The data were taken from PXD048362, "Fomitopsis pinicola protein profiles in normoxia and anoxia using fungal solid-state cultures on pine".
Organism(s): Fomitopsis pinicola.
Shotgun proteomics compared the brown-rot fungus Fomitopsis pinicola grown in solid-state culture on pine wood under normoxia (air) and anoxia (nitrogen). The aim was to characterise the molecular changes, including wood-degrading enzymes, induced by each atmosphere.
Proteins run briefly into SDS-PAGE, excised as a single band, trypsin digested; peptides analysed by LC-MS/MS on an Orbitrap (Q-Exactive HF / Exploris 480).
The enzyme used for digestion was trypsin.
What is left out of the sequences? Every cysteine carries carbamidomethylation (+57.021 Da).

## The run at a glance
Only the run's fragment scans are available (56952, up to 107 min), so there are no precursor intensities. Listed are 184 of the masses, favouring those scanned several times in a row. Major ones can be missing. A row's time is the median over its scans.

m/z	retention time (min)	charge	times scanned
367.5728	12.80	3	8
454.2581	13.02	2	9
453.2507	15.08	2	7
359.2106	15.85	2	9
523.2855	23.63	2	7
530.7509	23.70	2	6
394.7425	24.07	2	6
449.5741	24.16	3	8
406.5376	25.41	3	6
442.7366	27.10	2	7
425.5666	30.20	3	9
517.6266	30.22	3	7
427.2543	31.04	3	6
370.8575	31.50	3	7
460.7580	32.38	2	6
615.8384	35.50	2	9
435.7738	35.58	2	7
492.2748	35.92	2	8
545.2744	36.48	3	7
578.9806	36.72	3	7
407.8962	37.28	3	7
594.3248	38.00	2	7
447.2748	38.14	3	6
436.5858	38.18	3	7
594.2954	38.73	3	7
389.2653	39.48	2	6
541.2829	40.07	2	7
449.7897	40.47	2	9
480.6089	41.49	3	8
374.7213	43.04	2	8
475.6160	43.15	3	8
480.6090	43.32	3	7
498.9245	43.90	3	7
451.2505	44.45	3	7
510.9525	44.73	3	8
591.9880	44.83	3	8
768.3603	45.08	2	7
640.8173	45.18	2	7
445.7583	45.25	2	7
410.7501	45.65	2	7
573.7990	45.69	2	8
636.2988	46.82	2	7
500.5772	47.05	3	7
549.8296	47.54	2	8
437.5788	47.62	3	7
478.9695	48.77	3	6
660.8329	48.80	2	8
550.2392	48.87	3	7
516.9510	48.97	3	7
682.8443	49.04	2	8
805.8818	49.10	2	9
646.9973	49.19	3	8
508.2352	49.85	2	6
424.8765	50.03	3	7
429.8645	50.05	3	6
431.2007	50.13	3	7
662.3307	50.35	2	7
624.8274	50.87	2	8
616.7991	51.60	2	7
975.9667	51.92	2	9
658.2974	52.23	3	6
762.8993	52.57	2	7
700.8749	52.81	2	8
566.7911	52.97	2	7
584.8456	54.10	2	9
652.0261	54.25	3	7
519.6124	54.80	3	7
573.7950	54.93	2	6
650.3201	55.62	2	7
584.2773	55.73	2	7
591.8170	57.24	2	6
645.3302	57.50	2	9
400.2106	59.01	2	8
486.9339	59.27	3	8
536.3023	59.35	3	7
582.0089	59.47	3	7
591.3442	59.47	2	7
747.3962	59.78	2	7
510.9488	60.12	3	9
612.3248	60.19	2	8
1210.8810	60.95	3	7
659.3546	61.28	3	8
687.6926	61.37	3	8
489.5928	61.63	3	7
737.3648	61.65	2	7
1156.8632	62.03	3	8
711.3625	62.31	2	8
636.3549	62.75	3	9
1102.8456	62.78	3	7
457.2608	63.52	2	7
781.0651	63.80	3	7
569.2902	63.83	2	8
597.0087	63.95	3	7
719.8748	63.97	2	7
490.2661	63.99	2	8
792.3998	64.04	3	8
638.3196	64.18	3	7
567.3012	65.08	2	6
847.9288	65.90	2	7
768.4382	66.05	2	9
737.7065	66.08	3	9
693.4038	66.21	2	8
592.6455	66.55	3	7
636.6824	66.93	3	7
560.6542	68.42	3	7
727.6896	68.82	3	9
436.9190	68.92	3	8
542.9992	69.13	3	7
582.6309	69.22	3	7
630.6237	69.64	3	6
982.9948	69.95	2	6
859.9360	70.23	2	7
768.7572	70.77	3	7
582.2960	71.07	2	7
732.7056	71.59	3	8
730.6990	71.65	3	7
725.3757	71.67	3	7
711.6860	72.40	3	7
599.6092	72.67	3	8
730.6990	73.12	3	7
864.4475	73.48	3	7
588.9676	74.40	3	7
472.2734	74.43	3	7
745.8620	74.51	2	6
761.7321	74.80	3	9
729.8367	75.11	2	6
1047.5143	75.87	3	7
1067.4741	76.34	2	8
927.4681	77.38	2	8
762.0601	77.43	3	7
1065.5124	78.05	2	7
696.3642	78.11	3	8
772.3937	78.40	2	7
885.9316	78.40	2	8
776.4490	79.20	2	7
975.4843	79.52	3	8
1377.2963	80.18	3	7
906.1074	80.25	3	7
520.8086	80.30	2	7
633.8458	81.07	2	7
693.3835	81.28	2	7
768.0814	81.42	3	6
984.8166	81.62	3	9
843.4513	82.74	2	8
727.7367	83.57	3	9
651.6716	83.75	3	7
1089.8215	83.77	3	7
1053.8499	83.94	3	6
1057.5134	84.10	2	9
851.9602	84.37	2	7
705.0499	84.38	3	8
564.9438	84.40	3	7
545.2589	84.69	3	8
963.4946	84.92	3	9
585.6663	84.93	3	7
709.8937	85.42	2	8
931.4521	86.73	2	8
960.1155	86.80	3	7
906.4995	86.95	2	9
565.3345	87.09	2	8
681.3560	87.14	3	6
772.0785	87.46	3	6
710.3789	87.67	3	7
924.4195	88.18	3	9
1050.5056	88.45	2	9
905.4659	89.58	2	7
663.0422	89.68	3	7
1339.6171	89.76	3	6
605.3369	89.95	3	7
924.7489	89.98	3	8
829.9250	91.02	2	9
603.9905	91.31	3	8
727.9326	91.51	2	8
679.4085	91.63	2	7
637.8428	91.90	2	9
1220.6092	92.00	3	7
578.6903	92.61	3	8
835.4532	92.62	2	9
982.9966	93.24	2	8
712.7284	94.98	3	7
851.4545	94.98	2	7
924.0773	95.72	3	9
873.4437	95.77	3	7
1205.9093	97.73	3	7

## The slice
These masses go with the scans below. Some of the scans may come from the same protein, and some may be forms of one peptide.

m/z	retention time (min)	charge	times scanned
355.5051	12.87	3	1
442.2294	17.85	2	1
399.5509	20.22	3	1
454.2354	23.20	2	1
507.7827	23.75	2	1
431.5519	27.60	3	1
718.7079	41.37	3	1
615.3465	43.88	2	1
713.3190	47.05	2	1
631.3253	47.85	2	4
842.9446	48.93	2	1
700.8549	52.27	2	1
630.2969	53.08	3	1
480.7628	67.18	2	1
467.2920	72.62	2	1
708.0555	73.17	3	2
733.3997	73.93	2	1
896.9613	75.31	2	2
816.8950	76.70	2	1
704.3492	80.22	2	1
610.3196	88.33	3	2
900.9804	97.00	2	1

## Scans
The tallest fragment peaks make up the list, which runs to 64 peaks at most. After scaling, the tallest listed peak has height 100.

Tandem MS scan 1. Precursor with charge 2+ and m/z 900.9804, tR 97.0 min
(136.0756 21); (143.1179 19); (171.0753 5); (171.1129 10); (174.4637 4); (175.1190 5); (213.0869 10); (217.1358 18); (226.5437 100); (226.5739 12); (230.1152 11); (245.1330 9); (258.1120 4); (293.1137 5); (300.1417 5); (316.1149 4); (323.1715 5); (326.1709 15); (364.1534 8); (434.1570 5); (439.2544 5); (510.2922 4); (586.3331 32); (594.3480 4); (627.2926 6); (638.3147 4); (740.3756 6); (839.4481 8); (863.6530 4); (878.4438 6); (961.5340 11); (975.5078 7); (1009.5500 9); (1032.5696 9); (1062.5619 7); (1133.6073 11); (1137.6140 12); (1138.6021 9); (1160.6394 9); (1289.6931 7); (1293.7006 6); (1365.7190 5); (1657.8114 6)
Fragment matches: [(136.0756, "Imm-Y"), (213.0869, "b2-NH3"), (230.1152, "b2"), (586.3331, "y5"), (1062.5619, "y9"), (1133.6073, "y10")]
Candidates, best first:
1) TQPDLIAYVVDPGWVK: high, 90%
From: NAD-binding protein (FOMPIDRAFT_92899, S8F2Y1, Fomitopsis schrenkii)

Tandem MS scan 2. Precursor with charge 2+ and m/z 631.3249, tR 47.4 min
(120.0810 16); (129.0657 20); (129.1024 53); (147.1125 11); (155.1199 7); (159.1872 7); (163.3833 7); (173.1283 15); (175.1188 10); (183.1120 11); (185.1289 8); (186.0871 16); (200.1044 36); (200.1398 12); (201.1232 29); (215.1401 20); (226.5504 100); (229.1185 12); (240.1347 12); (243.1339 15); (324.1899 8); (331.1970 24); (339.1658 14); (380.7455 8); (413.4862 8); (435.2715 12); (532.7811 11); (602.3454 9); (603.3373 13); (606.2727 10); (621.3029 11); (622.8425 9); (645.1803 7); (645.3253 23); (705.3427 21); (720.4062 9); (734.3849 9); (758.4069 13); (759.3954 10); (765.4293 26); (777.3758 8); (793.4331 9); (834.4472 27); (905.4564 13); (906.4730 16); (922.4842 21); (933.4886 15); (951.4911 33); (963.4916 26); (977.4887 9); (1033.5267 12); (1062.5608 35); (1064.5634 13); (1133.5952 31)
Fragment matches: [(120.0810, "Imm-F"), (129.1024, "y1-H2O"), (147.1125, "y1"), (201.1232, "a2"), (229.1185, "b2"), (331.1970, "y3"), (339.1658, "b4-H2O"), (645.3253, "y6"), (758.4069, "y7"), (905.4564, "y8"), (1033.5267, "y10")]
Candidates, best first:
1) EVGAFLAENSPK: very high, 99%
From: MI domain-containing protein (FOMPIDRAFT_1148765, S8E5C5, Fomitopsis schrenkii)

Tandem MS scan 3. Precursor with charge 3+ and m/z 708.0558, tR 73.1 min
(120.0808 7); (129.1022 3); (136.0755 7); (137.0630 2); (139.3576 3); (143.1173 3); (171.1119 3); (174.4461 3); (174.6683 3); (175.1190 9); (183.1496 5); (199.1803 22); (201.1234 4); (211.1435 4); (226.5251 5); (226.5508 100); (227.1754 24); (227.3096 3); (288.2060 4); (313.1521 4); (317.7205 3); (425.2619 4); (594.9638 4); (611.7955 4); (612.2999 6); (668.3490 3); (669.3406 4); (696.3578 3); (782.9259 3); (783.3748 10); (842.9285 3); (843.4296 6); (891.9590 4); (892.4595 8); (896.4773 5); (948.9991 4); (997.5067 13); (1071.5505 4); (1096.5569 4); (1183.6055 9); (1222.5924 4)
Fragment matches: [(175.1190, "y1"), (199.1803, "a2"), (227.1754, "b2"), (288.2060, "y2"), (313.1521, "int PTN"), (425.2619, "y3"), (668.3490, "y5"), (783.3748, "y6"), (843.4296, "y15²⁺"), (891.9590, "y16²⁺"), (892.4595, "y16²⁺ M+1"), (997.5067, "y8"), (1183.6055, "y10")]
Candidates, best first:
1) LILPTNSSLSVTLDQDHLR: very high, 99%
From: Diphosphomevalonate decarboxylase (FOMPIDRAFT_1140388, S8EHV4, Fomitopsis schrenkii)

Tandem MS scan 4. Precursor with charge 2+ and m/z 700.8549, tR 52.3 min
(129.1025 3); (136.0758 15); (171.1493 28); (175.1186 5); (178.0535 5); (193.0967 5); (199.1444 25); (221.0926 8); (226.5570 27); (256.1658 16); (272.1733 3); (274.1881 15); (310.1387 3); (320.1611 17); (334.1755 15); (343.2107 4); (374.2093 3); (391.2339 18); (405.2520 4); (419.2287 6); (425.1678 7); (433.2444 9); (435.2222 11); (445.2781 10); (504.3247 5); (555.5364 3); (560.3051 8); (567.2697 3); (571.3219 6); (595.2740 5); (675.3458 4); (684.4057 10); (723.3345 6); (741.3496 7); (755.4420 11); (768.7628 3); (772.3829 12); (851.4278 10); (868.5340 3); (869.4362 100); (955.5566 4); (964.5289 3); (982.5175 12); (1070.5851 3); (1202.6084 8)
Fragment matches: [(175.1186, "y1"), (272.1733, "y2"), (343.2107, "y3"), (571.3219, "y5"), (684.4057, "y6"), (755.4420, "y7"), (868.5340, "y8"), (955.5566, "y9"), (1070.5851, "y10")]
Candidates, best first:
1) ADGSDSLAIEVAPR: high, 90%
From: Diphosphomevalonate decarboxylase (FOMPIDRAFT_1140388, S8EHV4, Fomitopsis schrenkii)

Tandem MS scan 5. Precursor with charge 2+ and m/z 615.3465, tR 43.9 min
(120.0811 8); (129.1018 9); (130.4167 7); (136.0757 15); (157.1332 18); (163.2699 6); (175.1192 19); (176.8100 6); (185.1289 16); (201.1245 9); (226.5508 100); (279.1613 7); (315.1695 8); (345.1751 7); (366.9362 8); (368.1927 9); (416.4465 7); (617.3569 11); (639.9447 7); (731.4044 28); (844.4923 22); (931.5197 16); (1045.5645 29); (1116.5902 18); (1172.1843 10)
Fragment matches: [(157.1332, "a2"), (175.1192, "y1"), (185.1289, "b2"), (201.1245, "int SL"), (368.1927, "b4-H2O"), (617.3569, "y5"), (731.4044, "y6"), (844.4923, "y7"), (931.5197, "y8"), (1045.5645, "y9"), (1116.5902, "y10")]
Candidates, best first:
1) IANSLNTVIER: very high, 99%
From: Importin N-terminal domain-containing protein (FOMPIDRAFT_1159700, S8EHJ7, Fomitopsis schrenkii)

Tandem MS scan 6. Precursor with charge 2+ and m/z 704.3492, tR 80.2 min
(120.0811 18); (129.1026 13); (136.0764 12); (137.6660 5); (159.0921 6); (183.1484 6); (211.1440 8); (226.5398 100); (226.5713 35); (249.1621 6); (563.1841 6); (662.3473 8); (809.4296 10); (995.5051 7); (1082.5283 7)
Fragment matches: [(120.0811, "Imm-F"), (159.0921, "Imm-W"), (662.3473, "y6"), (809.4296, "y7"), (995.5051, "y8"), (1082.5283, "y9")]
Candidates, best first:
1) IDPSWFALESSR: high, 90%
From: Alpha-1,3-glucosyltransferase (FOMPIDRAFT_125376, S8EJJ2, Fomitopsis schrenkii)

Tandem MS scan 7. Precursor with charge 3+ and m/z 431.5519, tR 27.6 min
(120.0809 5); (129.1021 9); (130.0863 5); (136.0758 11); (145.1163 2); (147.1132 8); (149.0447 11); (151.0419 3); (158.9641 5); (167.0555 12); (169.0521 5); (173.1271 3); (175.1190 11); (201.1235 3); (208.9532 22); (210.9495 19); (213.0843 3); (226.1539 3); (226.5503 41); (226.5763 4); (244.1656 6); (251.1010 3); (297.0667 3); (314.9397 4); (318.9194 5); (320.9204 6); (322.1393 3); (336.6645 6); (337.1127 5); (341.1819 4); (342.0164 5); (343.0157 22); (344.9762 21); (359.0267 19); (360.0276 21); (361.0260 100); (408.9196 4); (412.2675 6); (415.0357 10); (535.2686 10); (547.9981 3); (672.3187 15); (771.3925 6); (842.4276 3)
Fragment matches: [(136.0758, "Imm-Y"), (173.1271, "a2"), (175.1190, "y1"), (201.1235, "b2"), (336.6645, "y5²⁺"), (535.2686, "y4"), (672.3187, "y5"), (771.3925, "y6"), (842.4276, "y7")]
Candidates, best first:
1) LSSYAVHICSR: high, 90%
From: Diphosphomevalonate decarboxylase (FOMPIDRAFT_1140388, S8EHV4, Fomitopsis schrenkii)

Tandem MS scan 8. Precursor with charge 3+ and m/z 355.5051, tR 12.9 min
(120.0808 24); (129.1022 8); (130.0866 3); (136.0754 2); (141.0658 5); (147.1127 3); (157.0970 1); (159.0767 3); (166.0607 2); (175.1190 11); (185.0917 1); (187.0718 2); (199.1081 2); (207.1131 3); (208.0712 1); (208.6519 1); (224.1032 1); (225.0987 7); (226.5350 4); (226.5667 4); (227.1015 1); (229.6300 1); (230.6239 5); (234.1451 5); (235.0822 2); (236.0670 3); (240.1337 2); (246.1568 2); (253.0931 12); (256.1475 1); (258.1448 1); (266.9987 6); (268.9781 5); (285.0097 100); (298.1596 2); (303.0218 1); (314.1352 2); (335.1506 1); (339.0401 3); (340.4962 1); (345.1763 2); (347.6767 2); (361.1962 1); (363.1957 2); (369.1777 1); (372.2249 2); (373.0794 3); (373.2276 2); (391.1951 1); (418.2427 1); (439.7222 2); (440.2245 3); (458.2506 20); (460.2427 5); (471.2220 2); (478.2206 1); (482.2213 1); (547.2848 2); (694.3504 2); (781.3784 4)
Fragment matches: [(120.0808, "Imm-F"), (159.0767, "a2"), (175.1190, "y1"), (187.0718, "b2"), (347.6767, "y5²⁺"), (391.1951, "y6²⁺"), (418.2427, "y3"), (439.7222, "y7²⁺"), (547.2848, "y4"), (694.3504, "y5"), (781.3784, "y6")]
Candidates, best first:
1) ADPSFEKDR: very high, 99%
From: Diphosphomevalonate decarboxylase (FOMPIDRAFT_1140388, S8EHV4, Fomitopsis schrenkii)

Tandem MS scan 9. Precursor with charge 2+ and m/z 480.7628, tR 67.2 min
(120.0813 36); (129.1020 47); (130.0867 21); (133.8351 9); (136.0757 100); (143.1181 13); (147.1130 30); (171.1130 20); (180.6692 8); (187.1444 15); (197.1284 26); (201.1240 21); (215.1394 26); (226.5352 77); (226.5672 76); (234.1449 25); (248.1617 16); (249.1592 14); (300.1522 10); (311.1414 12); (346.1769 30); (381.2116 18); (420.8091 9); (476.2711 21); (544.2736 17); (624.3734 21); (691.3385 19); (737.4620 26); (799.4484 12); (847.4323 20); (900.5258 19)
Fragment matches: [(120.0813, "Imm-F"), (129.1020, "y1-H2O"), (130.0867, "y1-NH3"), (136.0757, "Imm-Y"), (143.1181, "a2"), (147.1130, "y1"), (171.1130, "b2"), (234.1449, "y2"), (311.1414, "int FY"), (346.1769, "y5²⁺"), (381.2116, "y3"), (544.2736, "y4"), (691.3385, "y5"), (847.4323, "y7")]
Candidates, best first:
1) LGVFYFSK: very high, 99%
From: Fe2OG dioxygenase domain-containing protein (FOMPIDRAFT_1048331, S8EFN8, Fomitopsis schrenkii)

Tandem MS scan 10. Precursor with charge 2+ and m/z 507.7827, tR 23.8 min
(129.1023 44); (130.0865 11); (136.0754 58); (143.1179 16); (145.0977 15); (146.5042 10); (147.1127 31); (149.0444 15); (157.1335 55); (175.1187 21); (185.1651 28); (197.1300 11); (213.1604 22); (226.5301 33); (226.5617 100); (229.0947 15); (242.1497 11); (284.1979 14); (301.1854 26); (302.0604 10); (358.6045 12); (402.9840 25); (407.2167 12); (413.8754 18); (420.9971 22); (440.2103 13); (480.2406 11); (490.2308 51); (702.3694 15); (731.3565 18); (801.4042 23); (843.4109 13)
Fragment matches: [(129.1023, "y1-H2O"), (130.0865, "y1-NH3"), (147.1127, "y1"), (185.1651, "a2"), (213.1604, "b2"), (284.1979, "b3"), (731.3565, "y8")]
Candidates, best first:
1) IVAAAGDNGVK: low, 50%
From: Uncharacterized protein (FOMPIDRAFT_53243, S8FDH5, Fomitopsis schrenkii), if the peptide is right

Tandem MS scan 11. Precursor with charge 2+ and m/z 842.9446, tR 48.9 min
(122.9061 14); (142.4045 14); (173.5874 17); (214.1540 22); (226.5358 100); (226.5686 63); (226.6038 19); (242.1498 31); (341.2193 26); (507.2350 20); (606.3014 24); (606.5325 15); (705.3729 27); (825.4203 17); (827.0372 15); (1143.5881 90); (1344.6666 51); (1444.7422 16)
Fragment matches: [(214.1540, "a2"), (242.1498, "b2"), (341.2193, "b3"), (507.2350, "y4"), (606.3014, "y5"), (705.3729, "y6"), (1143.5881, "y10"), (1344.6666, "y12")]
Candidates, best first:
1) QLVSNPNNIVVATCR: high, 90%
From: NAD-binding protein (FOMPIDRAFT_92899, S8F2Y1, Fomitopsis schrenkii)

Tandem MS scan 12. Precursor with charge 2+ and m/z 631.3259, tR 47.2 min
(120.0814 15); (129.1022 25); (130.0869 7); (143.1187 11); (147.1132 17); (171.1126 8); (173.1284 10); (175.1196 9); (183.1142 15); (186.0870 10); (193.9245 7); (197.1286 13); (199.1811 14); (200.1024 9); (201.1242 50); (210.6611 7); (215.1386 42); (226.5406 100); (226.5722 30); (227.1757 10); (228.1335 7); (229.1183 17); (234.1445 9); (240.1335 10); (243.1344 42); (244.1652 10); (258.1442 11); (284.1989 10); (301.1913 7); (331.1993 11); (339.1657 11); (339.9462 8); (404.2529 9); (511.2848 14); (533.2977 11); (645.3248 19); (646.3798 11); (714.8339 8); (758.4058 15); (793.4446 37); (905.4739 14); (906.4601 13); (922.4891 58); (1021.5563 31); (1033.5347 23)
Same precursor as scan 2 and at about the same time. The peaks in common include scan 2's b2, y1, y3, y6, y7, y8 and y10.
Fragment matches: [(120.0814, "Imm-F"), (129.1022, "y1-H2O"), (130.0869, "y1-NH3"), (147.1132, "y1"), (201.1242, "a2"), (228.1335, "int VGA"), (229.1183, "b2"), (244.1652, "y2"), (258.1442, "a3"), (331.1993, "y3"), (339.1657, "b4-H2O"), (645.3248, "y6"), (758.4058, "y7"), (905.4739, "y8"), (1033.5347, "y10")]
Candidates, best first:
1) EVGAFLAENSPK: very high, 99%
From: MI domain-containing protein (FOMPIDRAFT_1148765, S8E5C5, Fomitopsis schrenkii)

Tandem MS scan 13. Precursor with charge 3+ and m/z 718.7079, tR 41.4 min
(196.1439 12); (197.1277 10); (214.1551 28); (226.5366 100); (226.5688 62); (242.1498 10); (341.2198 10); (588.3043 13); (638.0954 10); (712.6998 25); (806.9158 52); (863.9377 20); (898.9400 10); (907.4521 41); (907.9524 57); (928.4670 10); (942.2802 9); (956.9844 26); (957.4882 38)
Fragment matches: [(214.1551, "a2"), (242.1498, "b2"), (341.2198, "b3"), (712.6998, "precursor-H2O³⁺"), (806.9158, "y14²⁺"), (863.9377, "y15²⁺"), (898.9400, "y16-NH3²⁺"), (907.4521, "y16²⁺"), (907.9524, "y16²⁺ M+1"), (956.9844, "y17²⁺"), (957.4882, "y17²⁺ M+1")]
Candidates, best first:
1) QLVSNPNNIVVATCREPSR: low, 60%
From: NAD-binding protein (FOMPIDRAFT_92899, S8F2Y1, Fomitopsis schrenkii), if the peptide is right

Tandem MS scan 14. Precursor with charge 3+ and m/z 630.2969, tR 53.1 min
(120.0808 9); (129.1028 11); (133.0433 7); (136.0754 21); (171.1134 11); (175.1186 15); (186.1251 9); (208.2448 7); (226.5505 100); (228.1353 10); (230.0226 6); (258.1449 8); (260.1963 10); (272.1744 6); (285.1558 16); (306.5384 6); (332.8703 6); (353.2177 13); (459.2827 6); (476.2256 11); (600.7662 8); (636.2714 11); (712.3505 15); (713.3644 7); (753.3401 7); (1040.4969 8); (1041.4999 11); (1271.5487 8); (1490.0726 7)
Fragment matches: [(133.0433, "Imm-C(cam)"), (136.0754, "Imm-Y"), (171.1134, "b2"), (175.1186, "y1"), (285.1558, "b3"), (476.2256, "y3"), (600.7662, "y10²⁺"), (636.2714, "y11²⁺"), (712.3505, "y5"), (753.3401, "y13²⁺"), (1040.4969, "y9"), (1271.5487, "y11")]
Candidates, best first:
1) LGNVYAACGDGVHVWDR: very high, 99%
From: SMP-30/Gluconolactonase/LRE-like region domain-containing protein (FOMPIDRAFT_1133117, S8DNY4, Fomitopsis schrenkii)

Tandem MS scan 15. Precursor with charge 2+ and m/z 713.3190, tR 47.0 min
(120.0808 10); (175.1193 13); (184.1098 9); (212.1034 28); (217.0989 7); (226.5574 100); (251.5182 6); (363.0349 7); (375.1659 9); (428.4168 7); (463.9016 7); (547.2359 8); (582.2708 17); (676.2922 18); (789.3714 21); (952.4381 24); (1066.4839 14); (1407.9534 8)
Fragment matches: [(120.0808, "Imm-F"), (175.1193, "y1"), (375.1659, "int PNY"), (582.2708, "y9²⁺"), (676.2922, "y5"), (789.3714, "y6"), (952.4381, "y7"), (1066.4839, "y8")]
Candidates, best first:
1) FDPNYIENEER: moderate, 65%
2) FDPNYLENEER: very low, 30%
From: MI domain-containing protein (FOMPIDRAFT_1148765, S8E5C5, Fomitopsis schrenkii)

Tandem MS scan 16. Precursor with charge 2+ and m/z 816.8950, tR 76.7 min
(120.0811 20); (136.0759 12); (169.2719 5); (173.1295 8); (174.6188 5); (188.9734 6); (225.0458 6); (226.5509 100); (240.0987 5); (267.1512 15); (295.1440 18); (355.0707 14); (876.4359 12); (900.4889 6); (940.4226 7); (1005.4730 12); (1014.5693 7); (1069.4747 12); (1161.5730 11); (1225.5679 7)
Fragment matches: [(120.0811, "Imm-F"), (267.1512, "a2"), (295.1440, "b2"), (876.4359, "y9-CH4SO"), (940.4226, "y9"), (1005.4730, "y10-CH4SO"), (1069.4747, "y10"), (1225.5679, "y12")]
Candidates, best first:
1) FFLGVESANM[Oxidation]AFAGR: high, 90%
From: SMP-30/Gluconolactonase/LRE-like region domain-containing protein (FOMPIDRAFT_1133117, S8DNY4, Fomitopsis schrenkii)

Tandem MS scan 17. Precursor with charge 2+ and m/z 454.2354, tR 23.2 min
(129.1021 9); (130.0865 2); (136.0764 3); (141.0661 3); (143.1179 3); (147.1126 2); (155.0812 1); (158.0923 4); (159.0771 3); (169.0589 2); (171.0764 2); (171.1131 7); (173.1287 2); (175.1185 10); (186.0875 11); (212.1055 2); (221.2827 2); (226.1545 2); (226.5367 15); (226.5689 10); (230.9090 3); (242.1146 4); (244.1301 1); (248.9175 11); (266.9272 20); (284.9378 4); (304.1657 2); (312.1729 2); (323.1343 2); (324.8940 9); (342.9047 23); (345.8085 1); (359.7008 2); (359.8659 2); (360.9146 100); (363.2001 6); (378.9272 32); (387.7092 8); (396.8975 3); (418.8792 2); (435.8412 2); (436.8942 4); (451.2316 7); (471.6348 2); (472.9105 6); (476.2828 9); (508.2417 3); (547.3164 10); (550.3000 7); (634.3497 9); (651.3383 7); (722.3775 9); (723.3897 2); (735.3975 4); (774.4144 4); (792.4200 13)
Fragment matches: [(158.0923, "a2"), (169.0589, "b2-NH3"), (175.1185, "y1"), (186.0875, "b2"), (304.1657, "y2"), (451.2316, "y3"), (550.3000, "y4"), (651.3383, "y5"), (722.3775, "y6")]
Candidates, best first:
1) ANATVFER: high, 90%
From: MI domain-containing protein (FOMPIDRAFT_1148765, S8E5C5, Fomitopsis schrenkii)
Further peaks fit a co-eluting peptide: LGTSALTSR, charge 2, m/z 453.26; its peaks: b2 171.1131, y3 363.2001, y4 476.2828, y5 547.3164, y6 634.3497, y7 735.3975, y8 792.4200

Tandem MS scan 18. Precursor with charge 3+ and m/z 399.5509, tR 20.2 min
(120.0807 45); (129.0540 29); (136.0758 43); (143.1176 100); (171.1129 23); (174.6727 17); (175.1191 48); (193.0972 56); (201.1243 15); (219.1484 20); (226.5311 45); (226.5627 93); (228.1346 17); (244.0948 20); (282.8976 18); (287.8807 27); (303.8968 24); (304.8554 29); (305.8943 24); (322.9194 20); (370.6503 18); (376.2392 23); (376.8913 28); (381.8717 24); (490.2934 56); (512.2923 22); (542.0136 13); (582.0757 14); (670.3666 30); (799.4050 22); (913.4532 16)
Fragment matches: [(143.1176, "a2"), (171.1129, "b2"), (175.1191, "y1"), (512.2923, "y4"), (670.3666, "y6"), (799.4050, "y7"), (913.4532, "y8")]
Candidates, best first:
1) AVLNEGTISHR: high, 95%
From: MI domain-containing protein (FOMPIDRAFT_1148765, S8E5C5, Fomitopsis schrenkii)

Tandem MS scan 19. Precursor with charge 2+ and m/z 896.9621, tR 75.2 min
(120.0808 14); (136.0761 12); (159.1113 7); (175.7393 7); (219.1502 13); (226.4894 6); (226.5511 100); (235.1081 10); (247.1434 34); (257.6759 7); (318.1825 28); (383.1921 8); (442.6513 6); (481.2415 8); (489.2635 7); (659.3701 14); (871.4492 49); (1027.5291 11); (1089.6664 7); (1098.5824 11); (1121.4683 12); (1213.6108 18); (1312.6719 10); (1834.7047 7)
Fragment matches: [(120.0808, "Imm-F"), (136.0761, "Imm-Y"), (219.1502, "a2"), (235.1081, "int AY"), (247.1434, "b2"), (318.1825, "b3"), (383.1921, "int PDGL"), (481.2415, "b4"), (489.2635, "y4"), (659.3701, "y6"), (871.4492, "y8"), (1027.5291, "y10"), (1098.5824, "y11"), (1213.6108, "y12"), (1312.6719, "y13")]
Candidates, best first:
1) VFAYVDAGVPDGLQVDK: very high, 99%
From: SMP-30/Gluconolactonase/LRE-like region domain-containing protein (FOMPIDRAFT_1133117, S8DNY4, Fomitopsis schrenkii)

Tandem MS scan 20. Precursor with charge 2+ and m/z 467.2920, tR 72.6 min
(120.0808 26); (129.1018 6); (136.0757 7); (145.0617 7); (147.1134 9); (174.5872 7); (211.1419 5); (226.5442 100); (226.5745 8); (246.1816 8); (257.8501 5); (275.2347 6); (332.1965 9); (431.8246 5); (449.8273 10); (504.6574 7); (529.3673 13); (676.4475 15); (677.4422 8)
Fragment matches: [(120.0808, "Imm-F"), (129.1018, "y1-H2O"), (145.0617, "b2"), (147.1134, "y1"), (246.1816, "y2"), (332.1965, "int LFA"), (529.3673, "y5"), (676.4475, "y6")]
Candidates, best first:
1) SGLFALVVK: very high, 99%
From: Importin N-terminal domain-containing protein (FOMPIDRAFT_1159700, S8EHJ7, Fomitopsis schrenkii)

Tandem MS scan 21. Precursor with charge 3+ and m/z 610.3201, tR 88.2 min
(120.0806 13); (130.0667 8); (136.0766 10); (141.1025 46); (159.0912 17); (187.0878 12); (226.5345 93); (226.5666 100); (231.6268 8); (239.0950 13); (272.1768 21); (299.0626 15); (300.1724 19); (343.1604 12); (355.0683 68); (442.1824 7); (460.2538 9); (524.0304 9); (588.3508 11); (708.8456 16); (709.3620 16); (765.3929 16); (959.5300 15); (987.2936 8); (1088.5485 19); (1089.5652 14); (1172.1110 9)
Fragment matches: [(159.0912, "Imm-W"), (272.1768, "a2"), (300.1724, "b2"), (343.1604, "int LND"), (460.2538, "y4"), (588.3508, "y5"), (708.8456, "y12²⁺"), (765.3929, "y13²⁺"), (959.5300, "y8"), (1088.5485, "y9")]
Candidates, best first:
1) LWLNDVEEEIKEVGR: high, 90%
From: Diphosphomevalonate decarboxylase (FOMPIDRAFT_1140388, S8EHV4, Fomitopsis schrenkii)

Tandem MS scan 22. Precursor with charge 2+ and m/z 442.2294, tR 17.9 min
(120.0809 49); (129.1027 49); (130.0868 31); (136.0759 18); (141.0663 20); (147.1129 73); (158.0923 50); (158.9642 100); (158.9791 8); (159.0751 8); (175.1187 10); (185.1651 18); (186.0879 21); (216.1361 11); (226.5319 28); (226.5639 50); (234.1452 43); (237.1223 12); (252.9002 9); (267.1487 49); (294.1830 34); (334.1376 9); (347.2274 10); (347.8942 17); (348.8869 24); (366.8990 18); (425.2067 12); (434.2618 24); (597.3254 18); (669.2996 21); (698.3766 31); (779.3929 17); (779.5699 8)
Fragment matches: [(129.1027, "y1-H2O"), (130.0868, "y1-NH3"), (136.0759, "Imm-Y"), (147.1129, "y1"), (158.0923, "a2"), (186.0879, "b2"), (216.1361, "y2-H2O"), (234.1452, "y2"), (347.2274, "y3"), (434.2618, "y4"), (597.3254, "y5"), (698.3766, "y6")]
Candidates, best first:
1) NATYSISK: very high, 99%
From: NAD-binding protein (FOMPIDRAFT_92899, S8F2Y1, Fomitopsis schrenkii)

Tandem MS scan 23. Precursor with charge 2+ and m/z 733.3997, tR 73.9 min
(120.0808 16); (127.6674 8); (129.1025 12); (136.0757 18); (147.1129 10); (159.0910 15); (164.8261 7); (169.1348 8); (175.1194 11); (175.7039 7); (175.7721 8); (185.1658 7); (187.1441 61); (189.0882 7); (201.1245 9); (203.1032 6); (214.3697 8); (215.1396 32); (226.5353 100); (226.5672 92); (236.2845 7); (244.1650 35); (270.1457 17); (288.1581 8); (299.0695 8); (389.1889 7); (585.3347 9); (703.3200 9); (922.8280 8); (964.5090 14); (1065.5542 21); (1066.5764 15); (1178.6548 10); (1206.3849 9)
Fragment matches: [(136.0757, "Imm-Y"), (175.1194, "y1"), (189.0882, "b2"), (270.1457, "b3-H2O"), (288.1581, "b3"), (964.5090, "y8"), (1065.5542, "y9"), (1178.6548, "y10")]
Candidates, best first:
1) TSVLTEDVYVLAR: high, 90%
From: Importin N-terminal domain-containing protein (FOMPIDRAFT_1159700, S8EHJ7, Fomitopsis schrenkii)

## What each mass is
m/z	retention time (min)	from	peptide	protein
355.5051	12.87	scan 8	ADPSFEKDR	Diphosphomevalonate decarboxylase (S8EHV4)
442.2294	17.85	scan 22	NATYSISK	NAD-binding protein (S8F2Y1)
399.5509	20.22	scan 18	AVLNEGTISHR	MI domain-containing protein (S8E5C5)
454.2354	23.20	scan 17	ANATVFER	MI domain-containing protein (S8E5C5)
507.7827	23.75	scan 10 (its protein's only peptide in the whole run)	IVAAAGDNGVK (uncertain)	Uncharacterized protein (S8FDH5), if the peptide is right (rests on one peptide)
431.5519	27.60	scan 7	LSSYAVHICSR	Diphosphomevalonate decarboxylase (S8EHV4)
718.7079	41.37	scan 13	QLVSNPNNIVVATCREPSR (uncertain)	NAD-binding protein (S8F2Y1), if the peptide is right
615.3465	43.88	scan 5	IANSLNTVIER	Importin N-terminal domain-containing protein (S8EHJ7)
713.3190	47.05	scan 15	FDPNYIENEER (I or L uncertain)	MI domain-containing protein (S8E5C5)
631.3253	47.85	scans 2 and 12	EVGAFLAENSPK	MI domain-containing protein (S8E5C5)
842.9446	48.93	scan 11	QLVSNPNNIVVATCR	NAD-binding protein (S8F2Y1)
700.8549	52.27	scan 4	ADGSDSLAIEVAPR	Diphosphomevalonate decarboxylase (S8EHV4)
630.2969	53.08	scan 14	LGNVYAACGDGVHVWDR	SMP-30/Gluconolactonase/LRE-like region domain-containing protein (S8DNY4)
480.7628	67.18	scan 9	LGVFYFSK	Fe2OG dioxygenase domain-containing protein (S8EFN8)
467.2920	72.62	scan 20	SGLFALVVK	Importin N-terminal domain-containing protein (S8EHJ7)
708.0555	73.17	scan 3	LILPTNSSLSVTLDQDHLR	Diphosphomevalonate decarboxylase (S8EHV4)
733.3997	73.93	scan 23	TSVLTEDVYVLAR	Importin N-terminal domain-containing protein (S8EHJ7)
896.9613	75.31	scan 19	VFAYVDAGVPDGLQVDK	SMP-30/Gluconolactonase/LRE-like region domain-containing protein (S8DNY4)
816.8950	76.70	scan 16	FFLGVESANM[Oxidation]AFAGR	SMP-30/Gluconolactonase/LRE-like region domain-containing protein (S8DNY4)
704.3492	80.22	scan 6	IDPSWFALESSR	Alpha-1,3-glucosyltransferase (S8EJJ2)
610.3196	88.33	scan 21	LWLNDVEEEIKEVGR	Diphosphomevalonate decarboxylase (S8EHV4)
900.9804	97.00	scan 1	TQPDLIAYVVDPGWVK	NAD-binding protein (S8F2Y1)

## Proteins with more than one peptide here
- Scans 1, 11 and 22: 3 peptides of NAD-binding protein (FOMPIDRAFT_92899, S8F2Y1, Fomitopsis schrenkii). These scans cover residues 33-47, 167-174 and 187-202 of its 246 residues. Scan 13 may belong here too.
- Scans 2, 12, 15, 17 and 18: 4 peptides of MI domain-containing protein (FOMPIDRAFT_1148765, S8E5C5, Fomitopsis schrenkii). These scans cover residues 281-300, 303-313 and 369-379 of its 819 residues.
- Scans 3, 4, 7, 8 and 21: 5 peptides of Diphosphomevalonate decarboxylase (FOMPIDRAFT_1140388, S8EHV4, Fomitopsis schrenkii). These scans cover residues 27-45, 52-75, 100-110 and 174-187 of its 401 residues.
- Scans 5, 20 and 23: 3 peptides of Importin N-terminal domain-containing protein (FOMPIDRAFT_1159700, S8EHJ7, Fomitopsis schrenkii). These scans cover residues 617-627, 811-819 and 828-840 of its 1023 residues.
- Scans 14, 16 and 19: 3 peptides of SMP-30/Gluconolactonase/LRE-like region domain-containing protein (FOMPIDRAFT_1133117, S8DNY4, Fomitopsis schrenkii). These scans cover residues 331-364 and 372-386 of its 412 residues.